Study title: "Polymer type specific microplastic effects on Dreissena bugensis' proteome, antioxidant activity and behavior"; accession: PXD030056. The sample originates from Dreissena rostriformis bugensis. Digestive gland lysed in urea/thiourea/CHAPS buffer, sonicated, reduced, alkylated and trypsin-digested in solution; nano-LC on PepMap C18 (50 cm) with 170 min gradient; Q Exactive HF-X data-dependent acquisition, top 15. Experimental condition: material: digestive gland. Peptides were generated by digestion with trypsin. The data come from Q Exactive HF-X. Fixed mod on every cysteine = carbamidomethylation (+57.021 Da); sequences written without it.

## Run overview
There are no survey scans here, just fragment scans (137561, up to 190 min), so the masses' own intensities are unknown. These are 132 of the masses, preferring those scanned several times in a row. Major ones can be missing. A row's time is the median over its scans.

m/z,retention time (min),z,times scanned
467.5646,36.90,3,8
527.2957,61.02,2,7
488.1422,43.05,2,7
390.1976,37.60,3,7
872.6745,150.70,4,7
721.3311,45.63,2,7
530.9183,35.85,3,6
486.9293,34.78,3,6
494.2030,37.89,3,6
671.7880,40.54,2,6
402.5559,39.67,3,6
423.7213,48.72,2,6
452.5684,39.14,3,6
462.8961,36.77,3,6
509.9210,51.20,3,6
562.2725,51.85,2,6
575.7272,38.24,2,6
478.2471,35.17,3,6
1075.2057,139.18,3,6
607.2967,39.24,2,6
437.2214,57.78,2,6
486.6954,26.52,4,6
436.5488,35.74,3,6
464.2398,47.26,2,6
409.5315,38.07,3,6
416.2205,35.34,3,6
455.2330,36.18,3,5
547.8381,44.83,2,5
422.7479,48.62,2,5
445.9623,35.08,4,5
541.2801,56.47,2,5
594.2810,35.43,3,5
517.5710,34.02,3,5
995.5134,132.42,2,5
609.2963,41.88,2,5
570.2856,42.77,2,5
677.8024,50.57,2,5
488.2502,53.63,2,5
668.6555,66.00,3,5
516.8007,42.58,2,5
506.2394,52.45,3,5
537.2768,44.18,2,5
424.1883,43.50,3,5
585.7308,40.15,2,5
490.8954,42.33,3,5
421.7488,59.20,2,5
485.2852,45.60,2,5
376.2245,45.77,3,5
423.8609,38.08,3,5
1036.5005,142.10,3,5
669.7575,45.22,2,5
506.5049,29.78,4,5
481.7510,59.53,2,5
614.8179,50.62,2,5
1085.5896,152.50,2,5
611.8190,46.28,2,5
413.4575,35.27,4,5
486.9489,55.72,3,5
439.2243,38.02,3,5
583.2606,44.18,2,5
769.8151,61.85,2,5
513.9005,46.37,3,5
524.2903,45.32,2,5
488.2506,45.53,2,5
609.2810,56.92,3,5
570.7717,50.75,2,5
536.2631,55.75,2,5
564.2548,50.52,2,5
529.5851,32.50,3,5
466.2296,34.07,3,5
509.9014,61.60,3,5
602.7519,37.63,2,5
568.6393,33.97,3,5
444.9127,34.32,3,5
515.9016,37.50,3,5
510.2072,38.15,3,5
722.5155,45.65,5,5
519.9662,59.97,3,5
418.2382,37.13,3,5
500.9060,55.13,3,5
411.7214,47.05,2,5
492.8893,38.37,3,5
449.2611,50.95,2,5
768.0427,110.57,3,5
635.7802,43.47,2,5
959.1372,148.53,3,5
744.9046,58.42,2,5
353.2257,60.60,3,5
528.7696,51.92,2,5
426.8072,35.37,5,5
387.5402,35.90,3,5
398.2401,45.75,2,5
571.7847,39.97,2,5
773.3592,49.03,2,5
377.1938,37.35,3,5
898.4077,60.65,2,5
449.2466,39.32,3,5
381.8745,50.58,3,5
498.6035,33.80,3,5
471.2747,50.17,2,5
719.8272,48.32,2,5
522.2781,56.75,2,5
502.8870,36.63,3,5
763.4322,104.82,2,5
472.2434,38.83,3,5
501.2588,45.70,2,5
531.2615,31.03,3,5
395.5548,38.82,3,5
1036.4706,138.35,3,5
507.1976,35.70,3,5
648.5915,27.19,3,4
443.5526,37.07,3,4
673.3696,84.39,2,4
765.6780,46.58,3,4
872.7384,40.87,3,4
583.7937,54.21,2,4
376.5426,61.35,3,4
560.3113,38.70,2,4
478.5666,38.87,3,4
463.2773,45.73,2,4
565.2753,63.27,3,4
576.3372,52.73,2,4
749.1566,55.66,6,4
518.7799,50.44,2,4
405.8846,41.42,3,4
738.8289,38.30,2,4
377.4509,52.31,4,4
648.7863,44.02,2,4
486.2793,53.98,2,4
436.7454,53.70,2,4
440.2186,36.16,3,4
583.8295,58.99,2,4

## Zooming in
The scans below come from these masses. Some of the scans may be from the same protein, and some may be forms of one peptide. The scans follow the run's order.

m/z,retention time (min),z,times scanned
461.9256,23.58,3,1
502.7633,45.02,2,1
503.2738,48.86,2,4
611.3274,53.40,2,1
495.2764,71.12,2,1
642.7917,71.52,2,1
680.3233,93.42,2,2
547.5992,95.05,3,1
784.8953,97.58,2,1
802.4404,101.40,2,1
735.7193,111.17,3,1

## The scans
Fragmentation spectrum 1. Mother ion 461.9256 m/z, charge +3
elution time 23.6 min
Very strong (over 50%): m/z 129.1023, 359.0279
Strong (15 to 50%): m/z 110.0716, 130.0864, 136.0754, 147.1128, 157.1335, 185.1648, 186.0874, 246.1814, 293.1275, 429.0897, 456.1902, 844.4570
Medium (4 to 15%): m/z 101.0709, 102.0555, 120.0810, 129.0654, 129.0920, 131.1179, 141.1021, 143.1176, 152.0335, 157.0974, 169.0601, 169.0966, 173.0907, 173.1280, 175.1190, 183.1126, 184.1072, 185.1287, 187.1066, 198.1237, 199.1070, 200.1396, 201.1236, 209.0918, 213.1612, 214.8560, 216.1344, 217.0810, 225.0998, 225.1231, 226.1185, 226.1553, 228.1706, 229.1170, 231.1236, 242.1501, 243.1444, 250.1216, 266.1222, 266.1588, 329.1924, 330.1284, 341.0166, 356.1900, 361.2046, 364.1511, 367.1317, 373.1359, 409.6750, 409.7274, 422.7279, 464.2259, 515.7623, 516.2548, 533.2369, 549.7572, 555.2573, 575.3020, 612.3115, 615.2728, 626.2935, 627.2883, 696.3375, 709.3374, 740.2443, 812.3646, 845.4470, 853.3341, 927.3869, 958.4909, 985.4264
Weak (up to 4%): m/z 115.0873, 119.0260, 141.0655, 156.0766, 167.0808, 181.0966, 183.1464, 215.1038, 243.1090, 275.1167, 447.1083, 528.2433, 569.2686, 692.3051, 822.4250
Assignment: unassigned

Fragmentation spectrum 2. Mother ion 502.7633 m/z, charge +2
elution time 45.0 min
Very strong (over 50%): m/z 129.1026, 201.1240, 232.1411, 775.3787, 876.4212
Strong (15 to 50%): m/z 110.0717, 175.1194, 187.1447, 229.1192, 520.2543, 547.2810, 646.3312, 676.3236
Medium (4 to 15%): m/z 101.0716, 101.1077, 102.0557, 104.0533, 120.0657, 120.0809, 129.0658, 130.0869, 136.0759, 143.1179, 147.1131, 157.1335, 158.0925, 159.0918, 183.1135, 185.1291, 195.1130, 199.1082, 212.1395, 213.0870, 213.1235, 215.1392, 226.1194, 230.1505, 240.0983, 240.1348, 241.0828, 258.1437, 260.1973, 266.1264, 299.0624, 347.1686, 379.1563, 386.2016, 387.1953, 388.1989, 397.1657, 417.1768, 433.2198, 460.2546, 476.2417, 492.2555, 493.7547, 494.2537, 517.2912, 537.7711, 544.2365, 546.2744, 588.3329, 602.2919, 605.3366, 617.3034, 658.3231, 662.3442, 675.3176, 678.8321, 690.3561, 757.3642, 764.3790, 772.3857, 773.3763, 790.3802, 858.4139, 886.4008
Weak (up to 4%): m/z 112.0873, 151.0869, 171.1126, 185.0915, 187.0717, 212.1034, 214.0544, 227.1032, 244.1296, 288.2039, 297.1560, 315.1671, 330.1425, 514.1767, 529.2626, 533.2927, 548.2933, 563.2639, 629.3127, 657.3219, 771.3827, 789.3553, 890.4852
Assignment: KTEWLDGR 99%
From: Peptidyl-prolyl cis-trans isomerase (DPMN_109591, A0A9D4QN57, Dreissena polymorpha)
Marked peaks: 175.12: y1; 232.14: y2; 347.17: y3; 460.25: y4; 646.33: y5; 775.38: y6; 876.42: y7; 230.15: b2; 773.38: b6; 387.20: b6(2+); 158.09: y1-NH3; 330.14: y3-NH3; 629.31: y5-NH3; 757.36: y6-H2O; 858.41: y7-H2O; 212.14: b2-H2O; 213.12: b2-NH3; 101.11: a1; 493.75: precursor-H2O(2+); 494.25: precursor-NH3(2+); 417.18: int. TEW; 102.06: imm. E; 112.09: imm. R-NH3; 159.09: imm. W

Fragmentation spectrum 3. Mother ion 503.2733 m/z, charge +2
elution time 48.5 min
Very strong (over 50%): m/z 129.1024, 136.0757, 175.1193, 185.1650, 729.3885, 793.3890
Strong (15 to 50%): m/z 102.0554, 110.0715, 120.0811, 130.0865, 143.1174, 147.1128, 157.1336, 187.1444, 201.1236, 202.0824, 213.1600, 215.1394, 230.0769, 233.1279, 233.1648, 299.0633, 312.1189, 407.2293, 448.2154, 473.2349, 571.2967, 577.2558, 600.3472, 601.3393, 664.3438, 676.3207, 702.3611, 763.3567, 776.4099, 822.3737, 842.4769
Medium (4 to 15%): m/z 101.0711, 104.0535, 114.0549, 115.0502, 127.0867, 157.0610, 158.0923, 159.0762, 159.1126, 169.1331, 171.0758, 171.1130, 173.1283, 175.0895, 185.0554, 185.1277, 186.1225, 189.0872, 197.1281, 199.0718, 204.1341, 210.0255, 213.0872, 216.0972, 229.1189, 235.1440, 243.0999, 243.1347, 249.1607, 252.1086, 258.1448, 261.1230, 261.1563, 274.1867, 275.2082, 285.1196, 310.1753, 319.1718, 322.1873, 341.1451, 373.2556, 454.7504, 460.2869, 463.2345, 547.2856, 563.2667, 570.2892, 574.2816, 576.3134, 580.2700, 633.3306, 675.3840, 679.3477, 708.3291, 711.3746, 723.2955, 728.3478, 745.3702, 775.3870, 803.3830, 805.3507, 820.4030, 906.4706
Assignment: VLEGM[Oxidation]SVVR 99%
From: Peptidyl-prolyl cis-trans isomerase (DPMN_109591, A0A9D4QN57, Dreissena polymorpha)
Marked peaks: 175.12: y1; 274.19: y2; 373.26: y3; 460.29: y4; 664.34: y6; 793.39: y7; 906.47: y8; 213.16: b2; 158.09: y1-NH3; 600.35: y6-CH4SO; 729.39: y7-CH4SO; 842.48: y8-CH4SO; 185.17: a2; 102.06: imm. E; 104.05: imm. M

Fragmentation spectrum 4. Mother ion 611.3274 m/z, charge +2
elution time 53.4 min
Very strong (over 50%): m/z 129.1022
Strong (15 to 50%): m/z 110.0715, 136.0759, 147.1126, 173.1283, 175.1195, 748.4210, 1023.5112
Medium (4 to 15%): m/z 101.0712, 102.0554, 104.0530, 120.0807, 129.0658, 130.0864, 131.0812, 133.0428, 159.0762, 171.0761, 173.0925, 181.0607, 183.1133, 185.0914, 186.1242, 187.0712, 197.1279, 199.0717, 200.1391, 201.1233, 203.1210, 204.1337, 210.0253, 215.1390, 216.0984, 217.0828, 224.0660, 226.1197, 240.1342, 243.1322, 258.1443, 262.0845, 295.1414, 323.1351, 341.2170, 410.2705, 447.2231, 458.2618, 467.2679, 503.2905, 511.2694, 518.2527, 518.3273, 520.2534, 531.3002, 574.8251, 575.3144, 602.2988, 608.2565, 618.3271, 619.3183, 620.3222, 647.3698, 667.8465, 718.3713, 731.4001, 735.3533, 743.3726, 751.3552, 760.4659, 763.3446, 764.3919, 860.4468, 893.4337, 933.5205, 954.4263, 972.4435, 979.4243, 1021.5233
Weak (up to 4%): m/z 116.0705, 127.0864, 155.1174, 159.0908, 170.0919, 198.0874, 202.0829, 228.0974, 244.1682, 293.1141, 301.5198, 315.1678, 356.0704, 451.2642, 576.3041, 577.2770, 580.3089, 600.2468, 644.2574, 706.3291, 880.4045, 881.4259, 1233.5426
Assignment: SLKEFVANEGK 99%
From: NEDD8-activating enzyme E1 regulatory subunit (DPMN_065054, A0A9D4HKP9, Dreissena polymorpha)
Marked peaks: 147.11: y1; 204.13: y2; 447.22: y4; 518.25: y5; 764.39: y7; 893.43: y8; 1021.52: y9; 511.27: y9(2+); 201.12: b2; 458.26: b4; 129.10: y1-H2O; 130.09: y1-NH3; 186.12: y2-H2O; 315.17: y3-H2O; 183.11: b2-H2O; 173.13: a2; 102.06: imm. E; 120.08: imm. F

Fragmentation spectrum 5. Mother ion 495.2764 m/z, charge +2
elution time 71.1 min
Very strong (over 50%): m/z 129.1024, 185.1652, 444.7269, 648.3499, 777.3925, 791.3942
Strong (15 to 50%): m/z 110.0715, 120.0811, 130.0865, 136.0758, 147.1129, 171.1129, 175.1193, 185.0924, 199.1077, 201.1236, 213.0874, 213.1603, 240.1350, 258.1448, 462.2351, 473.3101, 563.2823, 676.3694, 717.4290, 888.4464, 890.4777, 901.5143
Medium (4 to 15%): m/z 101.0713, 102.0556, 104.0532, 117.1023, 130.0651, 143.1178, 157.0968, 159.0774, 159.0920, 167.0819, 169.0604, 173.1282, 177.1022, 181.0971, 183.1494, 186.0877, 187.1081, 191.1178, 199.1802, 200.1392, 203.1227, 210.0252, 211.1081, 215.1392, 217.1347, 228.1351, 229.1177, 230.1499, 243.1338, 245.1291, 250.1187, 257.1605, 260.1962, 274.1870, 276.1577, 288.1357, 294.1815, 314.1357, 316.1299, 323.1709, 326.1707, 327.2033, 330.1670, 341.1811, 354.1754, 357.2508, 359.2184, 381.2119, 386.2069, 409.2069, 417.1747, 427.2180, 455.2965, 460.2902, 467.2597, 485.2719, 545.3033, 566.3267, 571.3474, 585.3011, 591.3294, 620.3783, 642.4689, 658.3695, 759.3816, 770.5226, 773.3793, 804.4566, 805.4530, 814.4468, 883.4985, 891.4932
Against scan 3, the neutral mass is about 15.99 Da lighter. Recurring here: scan 3's b2, y1, y2 and y4. Moved by the same mass: scan 3's y6 to 648.35, y7 to 777.39, y8 to 890.48.
Assignment: VLEGMSVVR 99%
From: Peptidyl-prolyl cis-trans isomerase (DPMN_109591, A0A9D4QN57, Dreissena polymorpha)
Marked peaks: 175.12: y1; 274.19: y2; 460.29: y4; 591.33: y5; 648.35: y6; 777.39: y7; 890.48: y8; 213.16: b2; 257.16: y2-NH3; 759.38: y7-H2O; 381.21: b4-H2O; 185.17: a2; 102.06: imm. E; 104.05: imm. M

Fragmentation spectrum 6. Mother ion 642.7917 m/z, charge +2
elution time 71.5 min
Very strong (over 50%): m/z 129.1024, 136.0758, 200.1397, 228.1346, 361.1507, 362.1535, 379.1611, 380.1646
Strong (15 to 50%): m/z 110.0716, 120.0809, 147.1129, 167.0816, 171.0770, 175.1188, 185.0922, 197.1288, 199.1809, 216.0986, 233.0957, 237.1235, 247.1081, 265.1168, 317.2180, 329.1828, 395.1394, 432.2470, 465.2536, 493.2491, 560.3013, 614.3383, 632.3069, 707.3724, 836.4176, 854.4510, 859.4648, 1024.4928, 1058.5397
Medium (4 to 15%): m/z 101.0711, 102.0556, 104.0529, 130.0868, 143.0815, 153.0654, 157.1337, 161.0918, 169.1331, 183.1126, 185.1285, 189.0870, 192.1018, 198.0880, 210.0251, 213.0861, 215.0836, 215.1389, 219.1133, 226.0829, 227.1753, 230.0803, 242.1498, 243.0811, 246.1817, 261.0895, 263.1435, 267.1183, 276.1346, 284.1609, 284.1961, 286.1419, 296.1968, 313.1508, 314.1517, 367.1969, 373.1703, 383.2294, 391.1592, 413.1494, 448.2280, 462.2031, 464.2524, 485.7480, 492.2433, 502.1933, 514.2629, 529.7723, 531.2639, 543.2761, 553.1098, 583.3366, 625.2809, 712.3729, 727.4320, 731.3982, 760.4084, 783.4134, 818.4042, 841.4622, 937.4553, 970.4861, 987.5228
Assignment: EMSTEFQDAVK 99%
From: proton-translocating NAD(P)(+) transhydrogenase (DPMN_020979, A0A9D4NLG1, Dreissena polymorpha)
Marked peaks: 147.11: y1; 246.18: y2; 317.22: y3; 432.25: y4; 560.30: y5; 707.37: y6; 836.42: y7; 937.46: y8; 1024.49: y9; 261.09: b2; 129.10: y1-H2O; 130.09: y1-NH3; 543.28: y5-NH3; 818.40: y7-H2O; 243.08: b2-H2O; 102.06: a1; 233.10: a2; 101.07: imm. Q; 104.05: imm. M; 120.08: imm. F

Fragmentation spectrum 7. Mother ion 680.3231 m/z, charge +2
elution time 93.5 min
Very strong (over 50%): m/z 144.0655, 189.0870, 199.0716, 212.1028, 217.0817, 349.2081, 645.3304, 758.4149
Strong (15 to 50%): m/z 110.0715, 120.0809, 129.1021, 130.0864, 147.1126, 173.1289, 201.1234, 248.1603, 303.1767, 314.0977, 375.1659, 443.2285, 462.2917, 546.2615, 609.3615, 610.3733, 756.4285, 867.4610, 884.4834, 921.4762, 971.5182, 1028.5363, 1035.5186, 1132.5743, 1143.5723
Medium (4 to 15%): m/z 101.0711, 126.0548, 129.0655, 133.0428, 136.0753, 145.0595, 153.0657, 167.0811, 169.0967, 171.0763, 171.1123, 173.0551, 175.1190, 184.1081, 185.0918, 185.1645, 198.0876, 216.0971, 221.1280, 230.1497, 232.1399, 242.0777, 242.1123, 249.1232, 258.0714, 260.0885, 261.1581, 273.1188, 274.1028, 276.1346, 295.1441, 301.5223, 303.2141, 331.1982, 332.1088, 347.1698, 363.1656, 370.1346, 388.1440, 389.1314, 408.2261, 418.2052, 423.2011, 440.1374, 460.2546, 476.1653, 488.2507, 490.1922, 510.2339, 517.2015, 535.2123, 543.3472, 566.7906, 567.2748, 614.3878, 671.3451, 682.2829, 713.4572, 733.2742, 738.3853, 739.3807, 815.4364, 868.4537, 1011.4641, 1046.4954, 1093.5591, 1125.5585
Assignment: DTN[Deamidated]GSQFFITTK 99%
From: Peptidyl-prolyl cis-trans isomerase (DPMN_109591, A0A9D4QN57, Dreissena polymorpha)
Marked peaks: 147.11: y1; 248.16: y2; 349.21: y3; 462.29: y4; 609.36: y5; 756.43: y6; 884.48: y7; 971.52: y8; 1028.54: y9; 1143.57: y10; 217.08: b2; 332.11: b3; 389.13: b4; 476.17: b5; 129.10: y1-H2O; 130.09: y1-NH3; 230.15: y2-H2O; 331.20: y3-H2O; 867.46: y7-NH3; 1125.56: y10-H2O; 199.07: b2-H2O; 314.10: b3-H2O; 733.27: b7-H2O; 189.09: a2; 145.06: int. GS; 173.06: int. N[Deamidated]G; 198.09: int. SQ-H2O; 216.10: int. SQ; 242.08: int. N[Deamidated]GS-H2O; 260.09: int. N[Deamidated]GS; 261.16: int. FI; 273.12: int. GSQ; 274.10: int. TN[Deamidated]G; 276.13: int. QF; 295.14: int. FF; 363.17: int. SQF; 388.14: int. N[Deamidated]GSQ; 408.23: int. FFI; 423.20: int. QFF; 510.23: int. SQFF; 101.07: imm. Q; 120.08: imm. F

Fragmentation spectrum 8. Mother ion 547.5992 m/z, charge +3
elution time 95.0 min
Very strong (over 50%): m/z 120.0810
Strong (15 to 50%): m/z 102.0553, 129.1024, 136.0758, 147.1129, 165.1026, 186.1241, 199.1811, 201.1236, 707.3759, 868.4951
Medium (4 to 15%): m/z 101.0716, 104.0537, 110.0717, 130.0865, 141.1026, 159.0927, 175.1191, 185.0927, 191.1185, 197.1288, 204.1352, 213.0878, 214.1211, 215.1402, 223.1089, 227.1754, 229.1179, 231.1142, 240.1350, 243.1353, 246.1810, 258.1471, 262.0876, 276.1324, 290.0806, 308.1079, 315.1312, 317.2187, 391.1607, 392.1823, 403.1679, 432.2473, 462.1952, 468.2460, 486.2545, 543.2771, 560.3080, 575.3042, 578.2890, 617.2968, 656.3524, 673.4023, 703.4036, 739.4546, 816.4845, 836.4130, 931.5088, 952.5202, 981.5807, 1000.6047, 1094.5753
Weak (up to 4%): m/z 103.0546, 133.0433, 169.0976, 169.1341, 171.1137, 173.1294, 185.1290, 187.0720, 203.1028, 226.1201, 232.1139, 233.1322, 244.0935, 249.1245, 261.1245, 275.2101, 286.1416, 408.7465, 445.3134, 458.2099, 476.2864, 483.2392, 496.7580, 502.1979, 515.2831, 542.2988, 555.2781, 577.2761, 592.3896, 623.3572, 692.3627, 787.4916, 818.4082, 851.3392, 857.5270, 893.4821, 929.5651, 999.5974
Relative to scan 6, this peptide measures about 356.21 Da heavier. The peaks in common include that scan's y1, y2, y3, y4, y5, y6 and y7. Moved by the same mass: scan 6's b2 to 617.30 (b5 here).
Assignment: DIKEMSTEFQDAVK 99%
From: proton-translocating NAD(P)(+) transhydrogenase (DPMN_020979, A0A9D4NLG1, Dreissena polymorpha)
Marked peaks: 147.11: y1; 246.18: y2; 317.22: y3; 432.25: y4; 560.31: y5; 707.38: y6; 836.41: y7; 229.12: b2; 486.25: b4; 617.30: b5; 129.10: y1-H2O; 130.09: y1-NH3; 542.30: y5-H2O; 543.28: y5-NH3; 818.41: y7-H2O; 468.25: b4-H2O; 201.12: a2; 286.14: int. DAV; 315.13: int. QDA; 391.16: int. FQD; 462.20: int. FQDA; 101.07: imm. Q; 102.06: imm. E; 104.05: imm. M; 120.08: imm. F
Further peaks fit a co-eluting peptide: ILEFFGLKK [z=2] - 227.18: b2; 275.21: y2; 445.31: y4; 739.45: y6; 868.50: y7; 981.58: y8

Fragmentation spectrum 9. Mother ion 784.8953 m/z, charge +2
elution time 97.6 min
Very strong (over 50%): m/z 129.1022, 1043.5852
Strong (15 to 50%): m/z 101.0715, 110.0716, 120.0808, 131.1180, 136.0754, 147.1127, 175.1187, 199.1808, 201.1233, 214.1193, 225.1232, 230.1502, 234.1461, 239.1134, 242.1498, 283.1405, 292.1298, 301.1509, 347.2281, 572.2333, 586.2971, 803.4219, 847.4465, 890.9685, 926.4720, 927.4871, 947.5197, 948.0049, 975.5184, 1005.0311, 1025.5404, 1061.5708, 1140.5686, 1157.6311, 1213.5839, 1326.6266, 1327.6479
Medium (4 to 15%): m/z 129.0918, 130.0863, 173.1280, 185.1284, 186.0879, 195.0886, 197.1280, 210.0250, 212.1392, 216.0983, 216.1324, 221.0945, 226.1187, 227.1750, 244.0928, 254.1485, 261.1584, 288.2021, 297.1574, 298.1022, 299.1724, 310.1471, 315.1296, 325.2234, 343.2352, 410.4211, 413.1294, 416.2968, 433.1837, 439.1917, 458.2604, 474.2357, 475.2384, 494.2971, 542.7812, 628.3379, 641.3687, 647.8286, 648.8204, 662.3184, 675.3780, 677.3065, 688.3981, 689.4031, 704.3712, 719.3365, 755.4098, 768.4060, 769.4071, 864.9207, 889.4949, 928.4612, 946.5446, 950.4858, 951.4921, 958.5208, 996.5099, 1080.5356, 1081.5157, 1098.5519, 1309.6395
Assignment: IQGEDVGNNFFLSK selected as M+1 99%
From: NEDD8-activating enzyme E1 regulatory subunit (DPMN_065054, A0A9D4HKP9, Dreissena polymorpha)
Marked peaks: 147.11: y1; 234.15: y2; 347.23: y3; 494.30: y4; 641.37: y5; 755.41: y6; 926.47: y8; 1025.54: y9; 1140.57: y10; 1326.63: y12; 242.15: b2; 299.17: b3; 129.10: y1-H2O; 130.09: y1-NH3; 216.13: y2-H2O; 719.34: y13-NH3(2+); 225.12: b2-NH3; 315.13: int. QGE; 433.18: int. GNNF; 101.07: imm. Q; 120.08: imm. F

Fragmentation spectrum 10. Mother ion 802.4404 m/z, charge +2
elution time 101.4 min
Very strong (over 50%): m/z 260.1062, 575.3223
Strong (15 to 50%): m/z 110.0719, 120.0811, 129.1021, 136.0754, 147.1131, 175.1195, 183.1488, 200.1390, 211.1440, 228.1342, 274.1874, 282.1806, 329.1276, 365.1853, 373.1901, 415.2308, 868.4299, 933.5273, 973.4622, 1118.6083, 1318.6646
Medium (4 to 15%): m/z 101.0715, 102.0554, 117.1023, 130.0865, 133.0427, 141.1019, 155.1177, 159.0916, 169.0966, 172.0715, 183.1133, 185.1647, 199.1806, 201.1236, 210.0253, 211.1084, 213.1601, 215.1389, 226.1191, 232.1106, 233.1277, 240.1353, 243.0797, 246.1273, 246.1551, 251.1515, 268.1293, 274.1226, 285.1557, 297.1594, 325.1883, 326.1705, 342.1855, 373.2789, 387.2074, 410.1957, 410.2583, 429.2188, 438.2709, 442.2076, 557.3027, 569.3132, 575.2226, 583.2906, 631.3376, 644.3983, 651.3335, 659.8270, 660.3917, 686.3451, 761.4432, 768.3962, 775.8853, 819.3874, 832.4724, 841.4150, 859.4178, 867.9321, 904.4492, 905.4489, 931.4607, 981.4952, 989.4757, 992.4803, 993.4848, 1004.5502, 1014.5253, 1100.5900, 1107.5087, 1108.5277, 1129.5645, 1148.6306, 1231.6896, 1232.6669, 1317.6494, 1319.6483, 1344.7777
Assignment: VCLINATATGTEILK 99%
From: NEDD8-activating enzyme E1 regulatory subunit (DPMN_065054, A0A9D4HKP9, Dreissena polymorpha)
Marked peaks: 147.11: y1; 373.28: y3; 660.39: y6; 761.44: y7; 832.47: y8; 933.53: y9; 1004.55: y10; 1118.61: y11; 1231.69: y12; 1344.78: y13; 260.11: b2; 373.19: b3; 129.10: y1-H2O; 130.09: y1-NH3; 1100.59: y11-H2O; 583.29: b5-NH3; 232.11: a2; 387.21: int. CLI; 102.06: imm. E; 133.04: imm. C(cam)

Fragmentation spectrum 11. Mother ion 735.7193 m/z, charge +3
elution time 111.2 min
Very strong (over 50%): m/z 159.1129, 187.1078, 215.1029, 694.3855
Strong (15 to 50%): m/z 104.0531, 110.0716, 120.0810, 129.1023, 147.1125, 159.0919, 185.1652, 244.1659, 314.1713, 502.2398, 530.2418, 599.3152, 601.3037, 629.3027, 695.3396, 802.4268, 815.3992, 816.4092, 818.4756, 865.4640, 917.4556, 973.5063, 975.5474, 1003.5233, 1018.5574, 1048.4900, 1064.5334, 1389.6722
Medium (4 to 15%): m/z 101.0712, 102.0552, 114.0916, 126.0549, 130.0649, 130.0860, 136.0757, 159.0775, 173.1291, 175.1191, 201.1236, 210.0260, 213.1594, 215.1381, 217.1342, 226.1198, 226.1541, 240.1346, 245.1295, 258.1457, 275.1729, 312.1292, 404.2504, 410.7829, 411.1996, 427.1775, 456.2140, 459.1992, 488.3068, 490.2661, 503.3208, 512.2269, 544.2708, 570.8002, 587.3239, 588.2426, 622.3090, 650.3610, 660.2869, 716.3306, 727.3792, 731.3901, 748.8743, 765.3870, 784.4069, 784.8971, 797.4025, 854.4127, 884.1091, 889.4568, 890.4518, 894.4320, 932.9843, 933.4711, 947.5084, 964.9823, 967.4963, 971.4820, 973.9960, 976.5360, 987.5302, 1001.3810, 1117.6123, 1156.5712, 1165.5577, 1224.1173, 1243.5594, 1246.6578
Assignment: DVVIADSGSLEVAEPFAVEKK selected as M+2 99%
From: Peptidyl-prolyl cis-trans isomerase (DPMN_109591, A0A9D4QN57, Dreissena polymorpha)
Marked peaks: 147.11: y1; 404.25: y3; 503.32: y4; 818.48: y7; 947.51: y8; 1018.56: y9; 1117.61: y10; 1246.66: y11; 215.10: b2; 314.17: b3; 129.10: y1-H2O; 130.09: y1-NH3; 187.11: a2; 240.13: int. GSL-H2O; 258.15: int. GSL; 102.06: imm. E; 120.08: imm. F
Further peaks fit a co-eluting peptide: WRYPSLSLHGIEGAFSGAGAK [z=3] - 275.17: y3; 765.39: y9; 890.45: b7; 894.43: y10; 1064.53: y12

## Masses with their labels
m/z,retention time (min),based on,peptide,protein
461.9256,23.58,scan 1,unlabelled,-
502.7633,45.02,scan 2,KTEWLDGR,Peptidyl-prolyl cis-trans isomerase (A0A9D4QN57)
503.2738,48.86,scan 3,VLEGM[Oxidation]SVVR,Peptidyl-prolyl cis-trans isomerase (A0A9D4QN57)
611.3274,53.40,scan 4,SLKEFVANEGK,NEDD8-activating enzyme E1 regulatory subunit (A0A9D4HKP9)
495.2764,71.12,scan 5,VLEGMSVVR,Peptidyl-prolyl cis-trans isomerase (A0A9D4QN57)
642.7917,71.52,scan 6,EMSTEFQDAVK,proton-translocating NAD(P)(+) transhydrogenase (A0A9D4NLG1)
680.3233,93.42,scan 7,DTN[Deamidated]GSQFFITTK,Peptidyl-prolyl cis-trans isomerase (A0A9D4QN57)
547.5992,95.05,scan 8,DIKEMSTEFQDAVK,proton-translocating NAD(P)(+) transhydrogenase (A0A9D4NLG1)
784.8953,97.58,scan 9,IQGEDVGNNFFLSK selected as M+1,NEDD8-activating enzyme E1 regulatory subunit (A0A9D4HKP9)
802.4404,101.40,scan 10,VCLINATATGTEILK,NEDD8-activating enzyme E1 regulatory subunit (A0A9D4HKP9)
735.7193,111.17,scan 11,DVVIADSGSLEVAEPFAVEKK selected as M+2,Peptidyl-prolyl cis-trans isomerase (A0A9D4QN57)

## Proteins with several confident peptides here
- Scans 2, 3, 5, 7 and 11: 4 peptides of Peptidyl-prolyl cis-trans isomerase (DPMN_109591, A0A9D4QN57, Dreissena polymorpha). These scans cover residues 136-155, 162-170 and 186-206 of its 210 residues.
- Scans 4, 9 and 10: 3 peptides of NEDD8-activating enzyme E1 regulatory subunit (DPMN_065054, A0A9D4HKP9, Dreissena polymorpha). These scans cover residues 34-48, 66-79 and 311-321 of its 535 residues.
- Scans 6 and 8: 2 peptides of proton-translocating NAD(P)(+) transhydrogenase (DPMN_020979, A0A9D4NLG1, Dreissena polymorpha). These scans cover residues 17-30 of its 115 residues.